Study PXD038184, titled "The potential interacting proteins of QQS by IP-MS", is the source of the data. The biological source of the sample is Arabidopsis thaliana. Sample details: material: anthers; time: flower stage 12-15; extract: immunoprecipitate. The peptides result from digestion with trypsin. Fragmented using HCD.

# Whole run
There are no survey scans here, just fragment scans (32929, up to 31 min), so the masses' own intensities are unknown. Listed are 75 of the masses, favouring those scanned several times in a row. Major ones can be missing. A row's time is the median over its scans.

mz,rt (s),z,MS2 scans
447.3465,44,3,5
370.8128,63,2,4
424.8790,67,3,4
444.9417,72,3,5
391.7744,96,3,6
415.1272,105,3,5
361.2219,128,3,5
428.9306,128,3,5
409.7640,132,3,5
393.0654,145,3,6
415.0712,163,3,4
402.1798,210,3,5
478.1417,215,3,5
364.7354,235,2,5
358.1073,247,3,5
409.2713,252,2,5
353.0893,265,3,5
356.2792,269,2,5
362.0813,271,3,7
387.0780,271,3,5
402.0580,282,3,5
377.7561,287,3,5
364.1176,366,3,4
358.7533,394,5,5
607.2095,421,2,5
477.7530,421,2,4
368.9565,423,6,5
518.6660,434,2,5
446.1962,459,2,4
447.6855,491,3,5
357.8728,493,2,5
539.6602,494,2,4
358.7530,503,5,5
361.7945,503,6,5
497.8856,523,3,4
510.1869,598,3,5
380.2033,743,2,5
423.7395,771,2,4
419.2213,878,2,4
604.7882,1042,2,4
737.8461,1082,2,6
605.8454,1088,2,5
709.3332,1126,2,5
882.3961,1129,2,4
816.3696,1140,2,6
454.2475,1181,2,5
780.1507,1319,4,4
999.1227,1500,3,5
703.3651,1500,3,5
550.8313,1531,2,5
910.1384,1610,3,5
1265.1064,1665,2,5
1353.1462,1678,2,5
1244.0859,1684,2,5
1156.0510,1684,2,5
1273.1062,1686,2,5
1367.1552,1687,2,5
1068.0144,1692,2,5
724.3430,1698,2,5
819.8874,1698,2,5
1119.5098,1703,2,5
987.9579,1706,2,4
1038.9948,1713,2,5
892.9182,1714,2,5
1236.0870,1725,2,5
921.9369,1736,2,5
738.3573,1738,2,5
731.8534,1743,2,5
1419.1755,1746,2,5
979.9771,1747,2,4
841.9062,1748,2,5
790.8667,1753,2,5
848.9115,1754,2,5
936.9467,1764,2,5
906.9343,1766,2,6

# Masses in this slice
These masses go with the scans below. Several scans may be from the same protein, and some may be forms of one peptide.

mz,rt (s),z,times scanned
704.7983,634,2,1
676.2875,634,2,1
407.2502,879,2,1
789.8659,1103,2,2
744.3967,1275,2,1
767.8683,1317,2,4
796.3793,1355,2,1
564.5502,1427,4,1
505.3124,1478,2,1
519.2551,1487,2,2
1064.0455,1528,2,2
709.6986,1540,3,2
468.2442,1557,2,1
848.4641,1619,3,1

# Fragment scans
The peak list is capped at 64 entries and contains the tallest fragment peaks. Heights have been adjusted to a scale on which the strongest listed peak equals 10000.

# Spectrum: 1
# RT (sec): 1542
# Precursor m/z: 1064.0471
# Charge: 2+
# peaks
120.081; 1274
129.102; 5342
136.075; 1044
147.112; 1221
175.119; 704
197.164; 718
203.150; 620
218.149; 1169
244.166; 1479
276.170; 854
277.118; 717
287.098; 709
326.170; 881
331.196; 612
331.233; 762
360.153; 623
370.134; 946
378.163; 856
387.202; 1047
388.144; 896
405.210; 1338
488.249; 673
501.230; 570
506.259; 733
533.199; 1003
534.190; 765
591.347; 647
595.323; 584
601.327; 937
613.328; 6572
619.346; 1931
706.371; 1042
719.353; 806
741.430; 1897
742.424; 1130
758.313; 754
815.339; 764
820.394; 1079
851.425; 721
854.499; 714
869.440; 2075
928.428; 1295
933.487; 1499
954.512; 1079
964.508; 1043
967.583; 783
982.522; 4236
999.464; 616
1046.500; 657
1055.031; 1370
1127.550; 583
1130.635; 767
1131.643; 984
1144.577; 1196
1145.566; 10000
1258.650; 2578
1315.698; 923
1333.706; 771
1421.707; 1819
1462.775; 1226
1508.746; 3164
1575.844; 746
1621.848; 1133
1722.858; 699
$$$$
Possible identities:
* KFETLSYLPDLTD(+57.02)SELAK - 40%
* KFETLSYLPDLTDSE(+57.02)LAK - 35%
The doubt is over which residue is modified.
Protein: Ribulose bisphosphate carboxylase small subunit 1A, chloroplastic (RBCS-1A, P10795), if the peptide is right
Peaks accounted for (top candidate): 120.081 is Imm-F, 129.102 is y1-H2O, 136.075 is Imm-Y, 147.112 is y1, 218.149 is y2, 276.170 is b2, 277.118 is int(FE), 326.170 is int(LPD), 331.233 is y3, 360.153 is int(FET-H2O), 378.163 is int(FET), 387.202 is b3-H2O, 405.210 is b3, 488.249 is b4-H2O, 506.259 is b4, 591.347 is a5, 601.327 is b5-H2O, 619.346 is b5, 706.371 is b6, 719.353 is y6, 820.394 is y7, 851.425 is b7-H2O, 869.440 is b7, 933.487 is y8, 964.508 is b8-H2O, 982.522 is b8, 1055.031 is precursor-H2O++, 1127.550 is y10-H2O, 1145.566 is y10, 1258.650 is y11, 1421.707 is y12, 1508.746 is y13, 1621.848 is y14, 1722.858 is y15

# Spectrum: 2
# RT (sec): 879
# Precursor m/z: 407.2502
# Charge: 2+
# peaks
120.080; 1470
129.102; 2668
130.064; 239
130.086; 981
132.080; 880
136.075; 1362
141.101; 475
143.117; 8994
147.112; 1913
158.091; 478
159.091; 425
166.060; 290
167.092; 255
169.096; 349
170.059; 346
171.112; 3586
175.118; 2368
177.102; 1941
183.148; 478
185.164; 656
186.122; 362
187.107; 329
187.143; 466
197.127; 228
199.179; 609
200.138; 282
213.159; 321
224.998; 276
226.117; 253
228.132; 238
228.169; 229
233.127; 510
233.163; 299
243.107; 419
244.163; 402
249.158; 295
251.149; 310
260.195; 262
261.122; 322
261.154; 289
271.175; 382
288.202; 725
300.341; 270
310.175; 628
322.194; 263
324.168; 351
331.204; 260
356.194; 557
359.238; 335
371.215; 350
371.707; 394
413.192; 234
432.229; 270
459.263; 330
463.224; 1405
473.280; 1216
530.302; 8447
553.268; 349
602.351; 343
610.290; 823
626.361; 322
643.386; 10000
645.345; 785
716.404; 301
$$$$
Possible identities:
* AVLGGQIR - 95%
Protein: Long chain acyl-CoA synthetase 9, chloroplastic (LACS9, Q9CAP8)
Peaks accounted for: 143.117 is a2, 158.091 is y1-NH3, 171.112 is b2, 175.118 is y1, 185.164 is int(VL-CO), 213.159 is int(VL), 228.132 is int(LGG), 243.107 is int(GGQ), 271.175 is y2-NH3, 288.202 is y2, 322.194 is y6++, 356.194 is int(LGGQ), 473.280 is y4, 530.302 is y5, 626.361 is y6-NH3, 643.386 is y6

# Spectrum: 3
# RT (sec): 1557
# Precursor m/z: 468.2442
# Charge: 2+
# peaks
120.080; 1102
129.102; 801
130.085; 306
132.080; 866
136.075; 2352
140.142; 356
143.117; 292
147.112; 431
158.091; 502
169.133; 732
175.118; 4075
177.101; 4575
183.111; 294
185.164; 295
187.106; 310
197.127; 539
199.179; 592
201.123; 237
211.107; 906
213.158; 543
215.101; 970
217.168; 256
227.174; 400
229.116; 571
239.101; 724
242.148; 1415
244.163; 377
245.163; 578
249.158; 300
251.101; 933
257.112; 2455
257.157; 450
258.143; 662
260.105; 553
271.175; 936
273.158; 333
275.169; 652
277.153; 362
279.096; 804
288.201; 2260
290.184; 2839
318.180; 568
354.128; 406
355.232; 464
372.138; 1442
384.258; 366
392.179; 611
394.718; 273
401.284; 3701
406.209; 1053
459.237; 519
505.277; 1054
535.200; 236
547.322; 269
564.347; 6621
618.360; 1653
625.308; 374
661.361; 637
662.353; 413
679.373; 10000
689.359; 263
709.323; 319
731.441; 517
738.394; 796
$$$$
Possible identities:
* (+27.99)-EVDYLLR - 45%
* (+27.99)-EVDYLIR - 45%
The I/L forms fit the peaks equally well.
Protein: Ribulose bisphosphate carboxylase small subunit 1A, chloroplastic (RBCS-1A, P10795) (or a close relative)
Peaks accounted for (top candidate): 136.075 is Imm-Y, 158.091 is y1-NH3, 175.118 is y1, 187.106 is int(VD-CO), 199.179 is int(LL-CO), 215.101 is int(VD), 227.174 is int(LL), 229.116 is a2, 239.101 is b2-H2O, 249.158 is int(YL-CO), 251.101 is int(DY-CO), 257.112 is b2, 271.175 is y2-NH3, 277.153 is int(YL), 279.096 is int(DY), 288.201 is y2, 354.128 is b3-H2O, 372.138 is b3, 384.258 is y3-NH3, 392.179 is int(DYL), 401.284 is y3, 459.237 is precursor-H2O++, 535.200 is b4, 547.322 is y4-NH3, 564.347 is y4, 661.361 is y5-H2O, 662.353 is y5-NH3, 679.373 is y5

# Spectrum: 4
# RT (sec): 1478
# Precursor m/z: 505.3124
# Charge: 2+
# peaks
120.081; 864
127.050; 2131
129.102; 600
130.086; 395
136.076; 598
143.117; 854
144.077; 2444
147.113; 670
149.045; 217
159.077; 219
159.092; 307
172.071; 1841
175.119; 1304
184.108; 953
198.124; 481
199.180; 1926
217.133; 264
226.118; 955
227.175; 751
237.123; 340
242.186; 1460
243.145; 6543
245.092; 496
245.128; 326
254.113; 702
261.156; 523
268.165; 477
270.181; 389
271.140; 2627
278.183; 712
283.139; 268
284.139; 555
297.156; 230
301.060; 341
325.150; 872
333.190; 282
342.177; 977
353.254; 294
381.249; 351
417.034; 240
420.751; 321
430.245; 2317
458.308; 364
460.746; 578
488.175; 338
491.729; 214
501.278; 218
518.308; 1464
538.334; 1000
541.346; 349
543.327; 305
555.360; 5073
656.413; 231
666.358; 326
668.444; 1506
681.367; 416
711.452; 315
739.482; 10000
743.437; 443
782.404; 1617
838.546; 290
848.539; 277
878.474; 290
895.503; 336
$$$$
Possible identities:
* (+57.02)-NVALPGLIR - 85%
Protein: Outer envelope pore protein 16-3, chloroplastic/mitochondrial (OEP163, O48528)
Peaks accounted for: 144.077 is a1, 172.071 is b1, 175.119 is y1, 199.180 is int(LI-CO), 227.175 is int(LI), 243.145 is a2, 254.113 is b2-NH3, 268.165 is int(LPG), 271.140 is b2, 278.183 is y5++, 325.150 is b3-NH3, 342.177 is b3, 381.249 is int(VALP), 458.308 is y4, 538.334 is y5-NH3, 555.360 is y5, 668.444 is y6, 739.482 is y7, 838.546 is y8

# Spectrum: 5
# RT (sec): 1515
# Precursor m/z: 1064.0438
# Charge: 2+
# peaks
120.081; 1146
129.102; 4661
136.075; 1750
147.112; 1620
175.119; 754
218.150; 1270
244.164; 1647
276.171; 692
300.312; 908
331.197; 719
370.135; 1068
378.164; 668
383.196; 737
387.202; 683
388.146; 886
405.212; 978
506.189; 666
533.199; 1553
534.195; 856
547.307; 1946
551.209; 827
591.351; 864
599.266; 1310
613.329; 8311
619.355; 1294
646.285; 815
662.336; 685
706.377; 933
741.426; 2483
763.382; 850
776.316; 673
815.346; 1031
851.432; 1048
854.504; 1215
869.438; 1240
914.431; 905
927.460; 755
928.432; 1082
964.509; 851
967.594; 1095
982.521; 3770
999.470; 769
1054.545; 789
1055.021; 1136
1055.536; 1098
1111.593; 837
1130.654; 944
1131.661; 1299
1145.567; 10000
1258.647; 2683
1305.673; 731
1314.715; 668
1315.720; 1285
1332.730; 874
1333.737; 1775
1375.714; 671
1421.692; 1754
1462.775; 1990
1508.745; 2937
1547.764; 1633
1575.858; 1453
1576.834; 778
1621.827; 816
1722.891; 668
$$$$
Possible identities:
* KFETLSYLPD(+57.02)LTDSELAK - 70%
Protein: Ribulose bisphosphate carboxylase small subunit 1A, chloroplastic (RBCS-1A, P10795), if the peptide is right
Peaks accounted for: 120.081 is Imm-F, 129.102 is y1-H2O, 136.075 is Imm-Y, 147.112 is y1, 218.150 is y2, 276.171 is b2, 378.164 is int(FET), 387.202 is b3-H2O, 405.212 is b3, 547.307 is y5, 599.266 is int(PD(+57.02)LTD), 662.336 is y6, 706.377 is b6, 763.382 is y7, 851.432 is b7-H2O, 869.438 is b7, 964.509 is b8-H2O, 982.521 is b8, 1055.536 is precursor-NH3++, 1145.567 is y10, 1258.647 is y11, 1508.745 is y13, 1621.827 is y14, 1722.891 is y15

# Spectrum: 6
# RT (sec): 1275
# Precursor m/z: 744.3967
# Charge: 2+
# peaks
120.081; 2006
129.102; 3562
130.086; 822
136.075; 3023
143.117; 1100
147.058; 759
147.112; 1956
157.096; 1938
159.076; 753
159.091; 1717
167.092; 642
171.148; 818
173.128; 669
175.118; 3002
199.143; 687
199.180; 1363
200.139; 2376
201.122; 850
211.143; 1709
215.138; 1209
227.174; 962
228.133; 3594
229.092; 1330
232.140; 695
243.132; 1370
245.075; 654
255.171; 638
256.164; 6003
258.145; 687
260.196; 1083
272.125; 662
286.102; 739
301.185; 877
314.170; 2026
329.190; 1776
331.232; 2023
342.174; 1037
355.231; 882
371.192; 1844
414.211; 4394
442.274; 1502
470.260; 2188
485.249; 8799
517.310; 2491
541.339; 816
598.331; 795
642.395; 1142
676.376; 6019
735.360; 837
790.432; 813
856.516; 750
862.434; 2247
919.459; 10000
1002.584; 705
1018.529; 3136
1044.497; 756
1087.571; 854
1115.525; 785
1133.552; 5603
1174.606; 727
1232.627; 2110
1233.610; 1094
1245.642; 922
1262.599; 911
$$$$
Possible identities:
* GVVVDVGGEPGYAIR - 99%
Protein: Long chain acyl-CoA synthetase 9, chloroplastic (LACS9, Q9CAP8)
Peaks accounted for: 129.102 is a2, 136.075 is Imm-Y, 157.096 is b2, 171.148 is int(VV-CO), 175.118 is y1, 199.143 is int(VV), 256.164 is b3, 272.125 is int(DVG), 314.170 is int(VVD), 355.231 is b4, 371.192 is int(VDVG), 470.260 is b5, 676.376 is y6, 862.434 is y8, 919.459 is y9, 1018.529 is y10, 1133.552 is y11, 1232.627 is y12

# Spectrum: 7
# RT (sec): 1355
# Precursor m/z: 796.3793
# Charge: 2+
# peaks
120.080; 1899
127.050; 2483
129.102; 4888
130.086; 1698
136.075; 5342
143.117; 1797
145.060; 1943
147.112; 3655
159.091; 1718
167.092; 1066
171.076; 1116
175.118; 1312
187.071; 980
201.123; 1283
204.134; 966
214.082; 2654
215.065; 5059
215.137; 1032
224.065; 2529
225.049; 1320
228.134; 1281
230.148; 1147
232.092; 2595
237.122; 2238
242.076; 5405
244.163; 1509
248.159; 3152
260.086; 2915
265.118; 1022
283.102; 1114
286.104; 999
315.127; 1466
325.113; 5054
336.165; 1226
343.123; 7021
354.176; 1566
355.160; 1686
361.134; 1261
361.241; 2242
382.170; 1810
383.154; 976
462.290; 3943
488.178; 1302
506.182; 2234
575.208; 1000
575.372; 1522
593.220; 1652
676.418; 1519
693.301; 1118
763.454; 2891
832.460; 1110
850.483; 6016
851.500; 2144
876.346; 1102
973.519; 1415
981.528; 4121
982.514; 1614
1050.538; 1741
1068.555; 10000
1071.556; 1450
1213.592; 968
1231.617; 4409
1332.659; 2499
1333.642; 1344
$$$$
Possible identities:
* (+57.02)-DSTYSMSSTLTLTK - 70%
* D(+57.02)STYSMSSTLTLTK - 5%
The doubt is over which residue is modified.
Peaks accounted for (top candidate): 129.102 is y1-H2O, 130.086 is y1-NH3, 136.075 is Imm-Y, 145.060 is a1, 147.112 is y1, 215.137 is int(TL), 230.148 is y2-H2O, 232.092 is a2, 237.122 is int(TY-CO), 242.076 is b2-H2O, 248.159 is y2, 260.086 is b2, 265.118 is int(TY), 343.123 is b3-H2O, 361.134 is b3, 361.241 is y3, 462.290 is y4, 506.182 is b4-H2O, 575.372 is y5, 593.220 is b5-H2O, 676.418 is y6, 763.454 is y7, 850.483 is y8, 981.528 is y9, 1050.538 is y10-H2O, 1068.555 is y10, 1213.592 is y11-H2O, 1231.617 is y11, 1332.659 is y12

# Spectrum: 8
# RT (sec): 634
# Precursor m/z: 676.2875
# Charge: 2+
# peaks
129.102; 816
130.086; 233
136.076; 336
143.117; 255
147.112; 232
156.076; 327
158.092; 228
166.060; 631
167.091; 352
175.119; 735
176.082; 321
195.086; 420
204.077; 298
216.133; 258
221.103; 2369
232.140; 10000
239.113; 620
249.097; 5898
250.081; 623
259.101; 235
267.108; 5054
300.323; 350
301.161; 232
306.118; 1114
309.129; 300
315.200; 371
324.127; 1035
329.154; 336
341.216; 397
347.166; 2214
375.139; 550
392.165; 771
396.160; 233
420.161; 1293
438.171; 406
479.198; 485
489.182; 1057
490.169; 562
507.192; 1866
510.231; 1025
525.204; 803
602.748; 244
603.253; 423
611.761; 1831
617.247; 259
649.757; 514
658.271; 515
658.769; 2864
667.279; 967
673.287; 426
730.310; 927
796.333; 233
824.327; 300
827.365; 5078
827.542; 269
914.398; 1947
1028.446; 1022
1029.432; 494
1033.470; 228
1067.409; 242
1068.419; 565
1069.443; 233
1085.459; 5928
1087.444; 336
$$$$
Possible identities:
* EHGNSPGYYDGR - 99%
Protein: Ribulose bisphosphate carboxylase small subunit 1A, chloroplastic (RBCS-1A, P10795)
Peaks accounted for: 136.076 is Imm-Y, 158.092 is y1-NH3, 167.091 is int(HG-CO), 175.119 is y1, 195.086 is int(HG), 232.140 is y2, 239.113 is a2, 249.097 is b2-H2O, 259.101 is int(GNS), 267.108 is b2, 306.118 is b3-H2O, 309.129 is int(HGN), 324.127 is b3, 329.154 is y3-H2O, 347.166 is y3, 396.160 is int(HGNS), 420.161 is b4-H2O, 438.171 is b4, 507.192 is b5-H2O, 510.231 is y4, 525.204 is b5, 603.253 is y11-NH3++, 611.761 is y11++, 667.279 is precursor-H2O++, 673.287 is y5, 730.310 is y6, 824.327 is b8-H2O, 827.365 is y7, 914.398 is y8, 1028.446 is y9, 1068.419 is y10-NH3, 1085.459 is y10

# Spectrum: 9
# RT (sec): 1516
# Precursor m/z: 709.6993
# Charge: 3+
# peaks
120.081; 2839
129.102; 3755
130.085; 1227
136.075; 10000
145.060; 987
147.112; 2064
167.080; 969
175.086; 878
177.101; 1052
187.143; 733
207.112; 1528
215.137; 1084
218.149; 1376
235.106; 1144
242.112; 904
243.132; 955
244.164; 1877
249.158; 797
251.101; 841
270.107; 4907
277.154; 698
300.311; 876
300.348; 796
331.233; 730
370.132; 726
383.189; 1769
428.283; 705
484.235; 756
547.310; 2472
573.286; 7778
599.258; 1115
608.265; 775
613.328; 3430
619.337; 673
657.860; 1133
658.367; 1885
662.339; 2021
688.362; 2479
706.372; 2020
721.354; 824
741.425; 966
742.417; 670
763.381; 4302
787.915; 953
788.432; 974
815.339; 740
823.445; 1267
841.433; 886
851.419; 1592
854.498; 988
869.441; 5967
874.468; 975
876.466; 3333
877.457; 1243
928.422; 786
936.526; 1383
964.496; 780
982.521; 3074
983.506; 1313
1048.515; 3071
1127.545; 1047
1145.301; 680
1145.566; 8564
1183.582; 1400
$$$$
Possible identities:
* KFETLSYLPD(+57.02)LTDSELAK - 90%
Protein: Ribulose bisphosphate carboxylase small subunit 1A, chloroplastic (RBCS-1A, P10795)
Peaks accounted for: 120.081 is Imm-F, 129.102 is y1-H2O, 130.085 is y1-NH3, 136.075 is Imm-Y, 147.112 is y1, 187.143 is int(TL-CO), 215.137 is int(TL), 218.149 is y2, 242.112 is int(PD(+57.02)-CO), 243.132 is int(EL), 249.158 is int(YL-CO), 251.101 is int(SY), 270.107 is int(PD(+57.02)), 277.154 is int(YL), 331.233 is y3, 383.189 is int(LPD(+57.02)), 484.235 is int(PD(+57.02)LT), 547.310 is y5, 573.286 is y10++, 619.337 is b5, 662.339 is y6, 688.362 is b6-H2O, 706.372 is b6, 763.381 is y7, 851.419 is b7-H2O, 869.441 is b7, 876.466 is y8, 982.521 is b8, 1048.515 is y9, 1127.545 is y10-H2O, 1145.566 is y10

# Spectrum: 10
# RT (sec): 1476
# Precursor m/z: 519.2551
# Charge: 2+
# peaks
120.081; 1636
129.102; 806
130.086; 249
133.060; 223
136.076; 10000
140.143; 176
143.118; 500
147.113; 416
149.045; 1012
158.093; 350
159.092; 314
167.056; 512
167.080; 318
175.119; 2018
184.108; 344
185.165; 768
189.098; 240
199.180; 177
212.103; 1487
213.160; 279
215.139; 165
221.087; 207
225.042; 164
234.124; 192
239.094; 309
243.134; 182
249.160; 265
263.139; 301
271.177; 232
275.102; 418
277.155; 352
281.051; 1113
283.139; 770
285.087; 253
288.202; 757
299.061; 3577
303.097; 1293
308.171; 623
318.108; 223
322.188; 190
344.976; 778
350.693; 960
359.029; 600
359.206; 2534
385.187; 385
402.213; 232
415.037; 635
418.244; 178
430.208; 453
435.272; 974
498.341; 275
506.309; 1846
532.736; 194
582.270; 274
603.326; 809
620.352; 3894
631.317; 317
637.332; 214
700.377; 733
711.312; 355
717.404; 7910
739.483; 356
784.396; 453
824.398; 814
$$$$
Possible identities:
* (+27.99)-EYPNAFIR - 80%
Protein: Ribulose bisphosphate carboxylase small subunit 1A, chloroplastic (RBCS-1A, P10795), if the peptide is right
Peaks accounted for: 120.081 is Imm-F, 136.076 is Imm-Y, 158.093 is y1-NH3, 175.119 is y1, 184.108 is int(PN-CO), 212.103 is int(PN), 271.177 is y2-NH3, 283.139 is int(PNA), 288.202 is y2, 303.097 is b2-H2O, 350.693 is y6-NH3++, 359.206 is y6++, 418.244 is y3-NH3, 430.208 is int(PNAF), 435.272 is y3, 506.309 is y4, 603.326 is y5-NH3, 620.352 is y5, 700.377 is y6-NH3, 717.404 is y6

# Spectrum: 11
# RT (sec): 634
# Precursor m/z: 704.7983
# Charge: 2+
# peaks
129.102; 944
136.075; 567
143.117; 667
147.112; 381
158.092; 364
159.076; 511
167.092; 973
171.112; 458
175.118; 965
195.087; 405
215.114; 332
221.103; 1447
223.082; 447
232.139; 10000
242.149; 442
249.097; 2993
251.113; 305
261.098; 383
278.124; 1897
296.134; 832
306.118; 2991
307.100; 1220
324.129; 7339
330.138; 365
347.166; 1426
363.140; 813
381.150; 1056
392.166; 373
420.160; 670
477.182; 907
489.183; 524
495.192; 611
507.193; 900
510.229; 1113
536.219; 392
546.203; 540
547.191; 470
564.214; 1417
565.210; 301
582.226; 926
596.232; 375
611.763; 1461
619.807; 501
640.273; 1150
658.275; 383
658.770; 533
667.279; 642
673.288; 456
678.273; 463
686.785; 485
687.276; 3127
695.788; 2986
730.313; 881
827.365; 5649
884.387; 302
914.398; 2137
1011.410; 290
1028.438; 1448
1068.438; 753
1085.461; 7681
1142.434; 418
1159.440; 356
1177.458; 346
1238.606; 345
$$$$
Against scan 8, the neutral mass is about 57.02 Da heavier. Recurring here: that scan's y4, y5, y6, y7, y8, y9, y10 and y11++. Shifted by that mass: scan 8's b2 to 324.129, b3 to 381.150, b4 to 495.192, b5 to 582.226.
Possible identities:
* (+57.02)-EHGNSPGYYDGR - 55%
* EH(+57.02)GNSPGYYDGR - 10%
* E(+57.02)HGNSPGYYDGR - 5%
The doubt is over which residue is modified.
Protein: Ribulose bisphosphate carboxylase small subunit 1A, chloroplastic (RBCS-1A, P10795), if the peptide is right
Peaks accounted for (top candidate): 136.075 is Imm-Y, 158.092 is y1-NH3, 159.076 is a1, 167.092 is int(HG-CO), 175.118 is y1, 195.087 is int(HG), 215.114 is y2-NH3, 232.139 is y2, 296.134 is a2, 306.118 is b2-H2O, 324.129 is b2, 330.138 is y3-NH3, 347.166 is y3, 363.140 is b3-H2O, 381.150 is b3, 477.182 is b4-H2O, 495.192 is b4, 510.229 is y4, 564.214 is b5-H2O, 582.226 is b5, 596.232 is int(PGYYD), 611.763 is y11++, 673.288 is y5, 695.788 is precursor-H2O++, 730.313 is y6, 827.365 is y7, 914.398 is y8, 1011.410 is y9-NH3, 1028.438 is y9, 1068.438 is y10-NH3, 1085.461 is y10, 1159.440 is b10-H2O, 1177.458 is b10

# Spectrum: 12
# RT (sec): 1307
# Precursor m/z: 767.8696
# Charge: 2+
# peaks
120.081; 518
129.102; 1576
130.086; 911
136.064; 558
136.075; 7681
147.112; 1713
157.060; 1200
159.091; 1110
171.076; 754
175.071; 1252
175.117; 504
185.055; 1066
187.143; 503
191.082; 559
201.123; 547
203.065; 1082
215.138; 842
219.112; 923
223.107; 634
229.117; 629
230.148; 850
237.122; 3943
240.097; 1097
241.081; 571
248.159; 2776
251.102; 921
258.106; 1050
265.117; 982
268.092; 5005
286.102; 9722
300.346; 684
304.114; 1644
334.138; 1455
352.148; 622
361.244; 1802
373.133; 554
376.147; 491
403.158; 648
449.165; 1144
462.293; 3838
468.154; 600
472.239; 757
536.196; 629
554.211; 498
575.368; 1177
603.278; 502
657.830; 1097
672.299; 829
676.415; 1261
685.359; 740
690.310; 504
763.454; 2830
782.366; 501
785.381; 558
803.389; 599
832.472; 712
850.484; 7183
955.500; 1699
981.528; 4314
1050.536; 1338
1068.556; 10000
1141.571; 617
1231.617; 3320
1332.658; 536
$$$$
Possible identities:
* DSTYSMSSTLTLTK - 99%
Peaks accounted for: 129.102 is y1-H2O, 130.086 is y1-NH3, 136.075 is Imm-Y, 147.112 is y1, 175.071 is a2, 185.055 is b2-H2O, 187.143 is int(TL-CO), 203.065 is b2, 215.138 is int(TL), 223.107 is int(YS-CO), 230.148 is y2-H2O, 237.122 is int(TY-CO), 248.159 is y2, 251.102 is int(YS), 265.117 is int(TY), 286.102 is b3-H2O, 304.114 is b3, 334.138 is int(STY-H2O), 352.148 is int(STY), 361.244 is y3, 449.165 is b4-H2O, 462.293 is y4, 536.196 is b5-H2O, 554.211 is b5, 575.368 is y5, 657.830 is y12-H2O++, 676.415 is y6, 763.454 is y7, 832.472 is y8-H2O, 850.484 is y8, 981.528 is y9, 1050.536 is y10-H2O, 1068.556 is y10, 1231.617 is y11, 1332.658 is y12

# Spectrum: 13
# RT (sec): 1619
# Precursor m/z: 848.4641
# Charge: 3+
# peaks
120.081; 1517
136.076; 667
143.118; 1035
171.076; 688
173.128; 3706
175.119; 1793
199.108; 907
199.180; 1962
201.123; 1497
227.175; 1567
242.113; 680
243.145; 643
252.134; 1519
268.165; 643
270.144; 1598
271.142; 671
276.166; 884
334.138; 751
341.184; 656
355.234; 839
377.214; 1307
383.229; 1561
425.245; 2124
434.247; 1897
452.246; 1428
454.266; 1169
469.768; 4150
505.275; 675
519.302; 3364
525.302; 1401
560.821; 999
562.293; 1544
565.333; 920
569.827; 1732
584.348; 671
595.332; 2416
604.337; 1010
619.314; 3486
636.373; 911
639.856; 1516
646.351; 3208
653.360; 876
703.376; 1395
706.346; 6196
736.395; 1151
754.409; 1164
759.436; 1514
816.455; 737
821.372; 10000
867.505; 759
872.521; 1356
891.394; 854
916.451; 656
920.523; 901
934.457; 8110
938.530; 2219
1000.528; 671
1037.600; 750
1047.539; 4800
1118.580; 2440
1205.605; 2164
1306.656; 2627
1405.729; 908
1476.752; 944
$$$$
Possible identities:
* SIPTAIAAGATLAVTSALIDSGGQTTR - 99%
Protein: Outer envelope pore protein 16-3, chloroplastic/mitochondrial (OEP163, O48528)
Peaks accounted for: 173.128 is a2, 175.119 is y1, 199.108 is int(PT), 199.180 is int(LI-CO), 201.123 is b2, 227.175 is int(LI), 252.134 is int(PTA-H2O), 270.144 is int(PTA), 271.142 is int(AAGA), 276.166 is y2, 377.214 is y3, 383.229 is int(IPTA), 452.246 is b5-H2O, 454.266 is int(PTAIA), 505.275 is y4, 525.302 is int(PTAIAA), 562.293 is y5, 565.333 is b6-H2O, 619.314 is y6, 636.373 is b7-H2O, 706.346 is y7, 821.372 is y8, 916.451 is y9-H2O, 934.457 is y9, 1047.539 is y10, 1118.580 is y11, 1205.605 is y12, 1306.656 is y13, 1405.729 is y14, 1476.752 is y15

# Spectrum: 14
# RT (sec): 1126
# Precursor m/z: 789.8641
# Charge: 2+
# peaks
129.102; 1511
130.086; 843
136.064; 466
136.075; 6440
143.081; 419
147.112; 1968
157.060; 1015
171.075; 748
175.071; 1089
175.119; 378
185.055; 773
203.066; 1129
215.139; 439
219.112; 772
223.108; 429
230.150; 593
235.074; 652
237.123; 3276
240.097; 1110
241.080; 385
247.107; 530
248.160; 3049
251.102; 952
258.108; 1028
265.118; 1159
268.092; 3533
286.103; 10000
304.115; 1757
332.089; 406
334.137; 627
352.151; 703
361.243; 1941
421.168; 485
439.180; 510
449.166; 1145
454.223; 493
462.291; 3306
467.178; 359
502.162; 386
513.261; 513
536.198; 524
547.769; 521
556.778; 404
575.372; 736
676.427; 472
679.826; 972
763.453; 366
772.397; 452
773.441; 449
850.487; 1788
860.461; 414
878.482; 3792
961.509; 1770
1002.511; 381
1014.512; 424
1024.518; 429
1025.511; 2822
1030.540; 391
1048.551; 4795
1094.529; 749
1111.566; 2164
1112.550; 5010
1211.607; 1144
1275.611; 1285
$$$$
Compared with scan 12, the neutral mass is about 43.99 Da heavier. The peaks in common include that scan's b3, y1, y2, y3, y4, y5, y6 and y7. Moved by the same mass: that scan's y9 to 1025.511, y10 to 1112.550, y11 to 1275.611.
Possible identities:
* DSTYSM(+15.99)S(+27.99)STLTLTK - 65%
* DSTYSM(+15.99)SS(+27.99)TLTLTK - 25%
The doubt is over which residue is modified.
Peaks accounted for (top candidate): 129.102 is y1-H2O, 130.086 is y1-NH3, 136.075 is Imm-Y, 147.112 is y1, 175.071 is a2, 185.055 is b2-H2O, 203.066 is b2, 215.139 is int(TL), 223.108 is int(YS-CO), 230.150 is y2-H2O, 235.074 is int(SM(+15.99)), 237.123 is int(TY-CO), 247.107 is int(TY-H2O), 248.160 is y2, 251.102 is int(YS), 265.118 is int(TY), 286.103 is b3-H2O, 304.115 is b3, 334.137 is int(STY-H2O), 352.151 is int(STY), 361.243 is y3, 439.180 is a4, 449.166 is b4-H2O, 462.291 is y4, 467.178 is b4, 513.261 is y9++, 536.198 is b5-H2O, 547.769 is y10-H2O++, 556.778 is y10++, 575.372 is y5, 676.427 is y6, 679.826 is y12-H2O++, 763.453 is y7, 878.482 is y8, 1025.511 is y9, 1048.551 is y10-CH4SO, 1094.529 is y10-H2O, 1112.550 is y10, 1211.607 is y11-CH4SO, 1275.611 is y11

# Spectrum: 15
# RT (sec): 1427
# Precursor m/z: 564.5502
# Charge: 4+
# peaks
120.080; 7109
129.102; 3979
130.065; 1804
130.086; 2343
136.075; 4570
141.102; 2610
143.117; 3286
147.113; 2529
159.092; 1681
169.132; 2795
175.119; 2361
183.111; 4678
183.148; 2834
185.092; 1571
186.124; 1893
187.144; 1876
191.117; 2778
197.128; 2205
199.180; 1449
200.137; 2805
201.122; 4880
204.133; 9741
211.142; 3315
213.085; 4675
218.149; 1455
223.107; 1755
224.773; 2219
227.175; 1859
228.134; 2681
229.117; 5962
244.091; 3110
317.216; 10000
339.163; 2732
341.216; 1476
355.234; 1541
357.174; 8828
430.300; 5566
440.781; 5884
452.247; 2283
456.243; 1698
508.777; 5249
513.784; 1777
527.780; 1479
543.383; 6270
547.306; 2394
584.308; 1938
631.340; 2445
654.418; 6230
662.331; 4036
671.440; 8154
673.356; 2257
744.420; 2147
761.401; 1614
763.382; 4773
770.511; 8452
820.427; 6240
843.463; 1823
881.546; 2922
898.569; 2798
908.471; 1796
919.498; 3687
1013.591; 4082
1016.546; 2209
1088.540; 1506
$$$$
Possible identities:
* (+57.02)-KKFETLSYLPDLTDSELAK - 30%
Protein: Ribulose bisphosphate carboxylase small subunit 1A, chloroplastic (RBCS-1A, P10795), if the peptide is right
Peaks accounted for: 120.080 is Imm-F, 129.102 is y1-H2O, 130.086 is y1-NH3, 136.075 is Imm-Y, 147.113 is y1, 186.124 is b1, 200.137 is y2-H2O, 201.122 is y2-NH3, 218.149 is y2, 527.780 is b8++, 547.306 is y5, 662.331 is y6, 673.356 is b5-H2O, 763.382 is y7, 1088.540 is y10

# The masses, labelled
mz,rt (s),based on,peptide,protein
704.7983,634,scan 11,(+57.02)-EHGNSPGYYDGR (uncertain),"RBCS-1A, if the peptide is right"
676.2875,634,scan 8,EHGNSPGYYDGR,RBCS-1A
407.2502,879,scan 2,AVLGGQIR,LACS9
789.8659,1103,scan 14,DSTYSM(+15.99)S(+27.99)STLTLTK (site uncertain),-
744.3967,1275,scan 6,GVVVDVGGEPGYAIR,LACS9
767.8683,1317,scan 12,DSTYSMSSTLTLTK,-
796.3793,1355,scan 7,(+57.02)-DSTYSMSSTLTLTK (uncertain),-
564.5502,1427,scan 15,(+57.02)-KKFETLSYLPDLTDSELAK (only a guess),"RBCS-1A, if the peptide is right"
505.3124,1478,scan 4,(+57.02)-NVALPGLIR,OEP163
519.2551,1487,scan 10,(+27.99)-EYPNAFIR (uncertain),"RBCS-1A, if the peptide is right"
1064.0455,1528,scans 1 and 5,KFETLSYLPD(+57.02)LTDSELAK (uncertain),"RBCS-1A, if the peptide is right"
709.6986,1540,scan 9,KFETLSYLPD(+57.02)LTDSELAK,RBCS-1A
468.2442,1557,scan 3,(+27.99)-EVDYLLR (I or L uncertain),RBCS-1A (or a close relative)
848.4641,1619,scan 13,SIPTAIAAGATLAVTSALIDSGGQTTR,OEP163

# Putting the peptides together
- Scans 2 and 6: 2 peptides of Long chain acyl-CoA synthetase 9, chloroplastic (LACS9, Q9CAP8). These scans cover residues 28-42 and 411-418 of its 691 residues.
- Scans 3, 8 and 9: 3 peptides of Ribulose bisphosphate carboxylase small subunit 1A, chloroplastic (RBCS-1A, P10795). These scans cover residues 66-90 and 109-120 of its 180 residues. 1 of the peptides could also come from a close relative. Scans 1, 5, 10, 11 and 15 may belong here too.
- Scans 4 and 13: 2 peptides of Outer envelope pore protein 16-3, chloroplastic/mitochondrial (OEP163, O48528). These scans cover residues 49-57 and 113-139 of its 159 residues.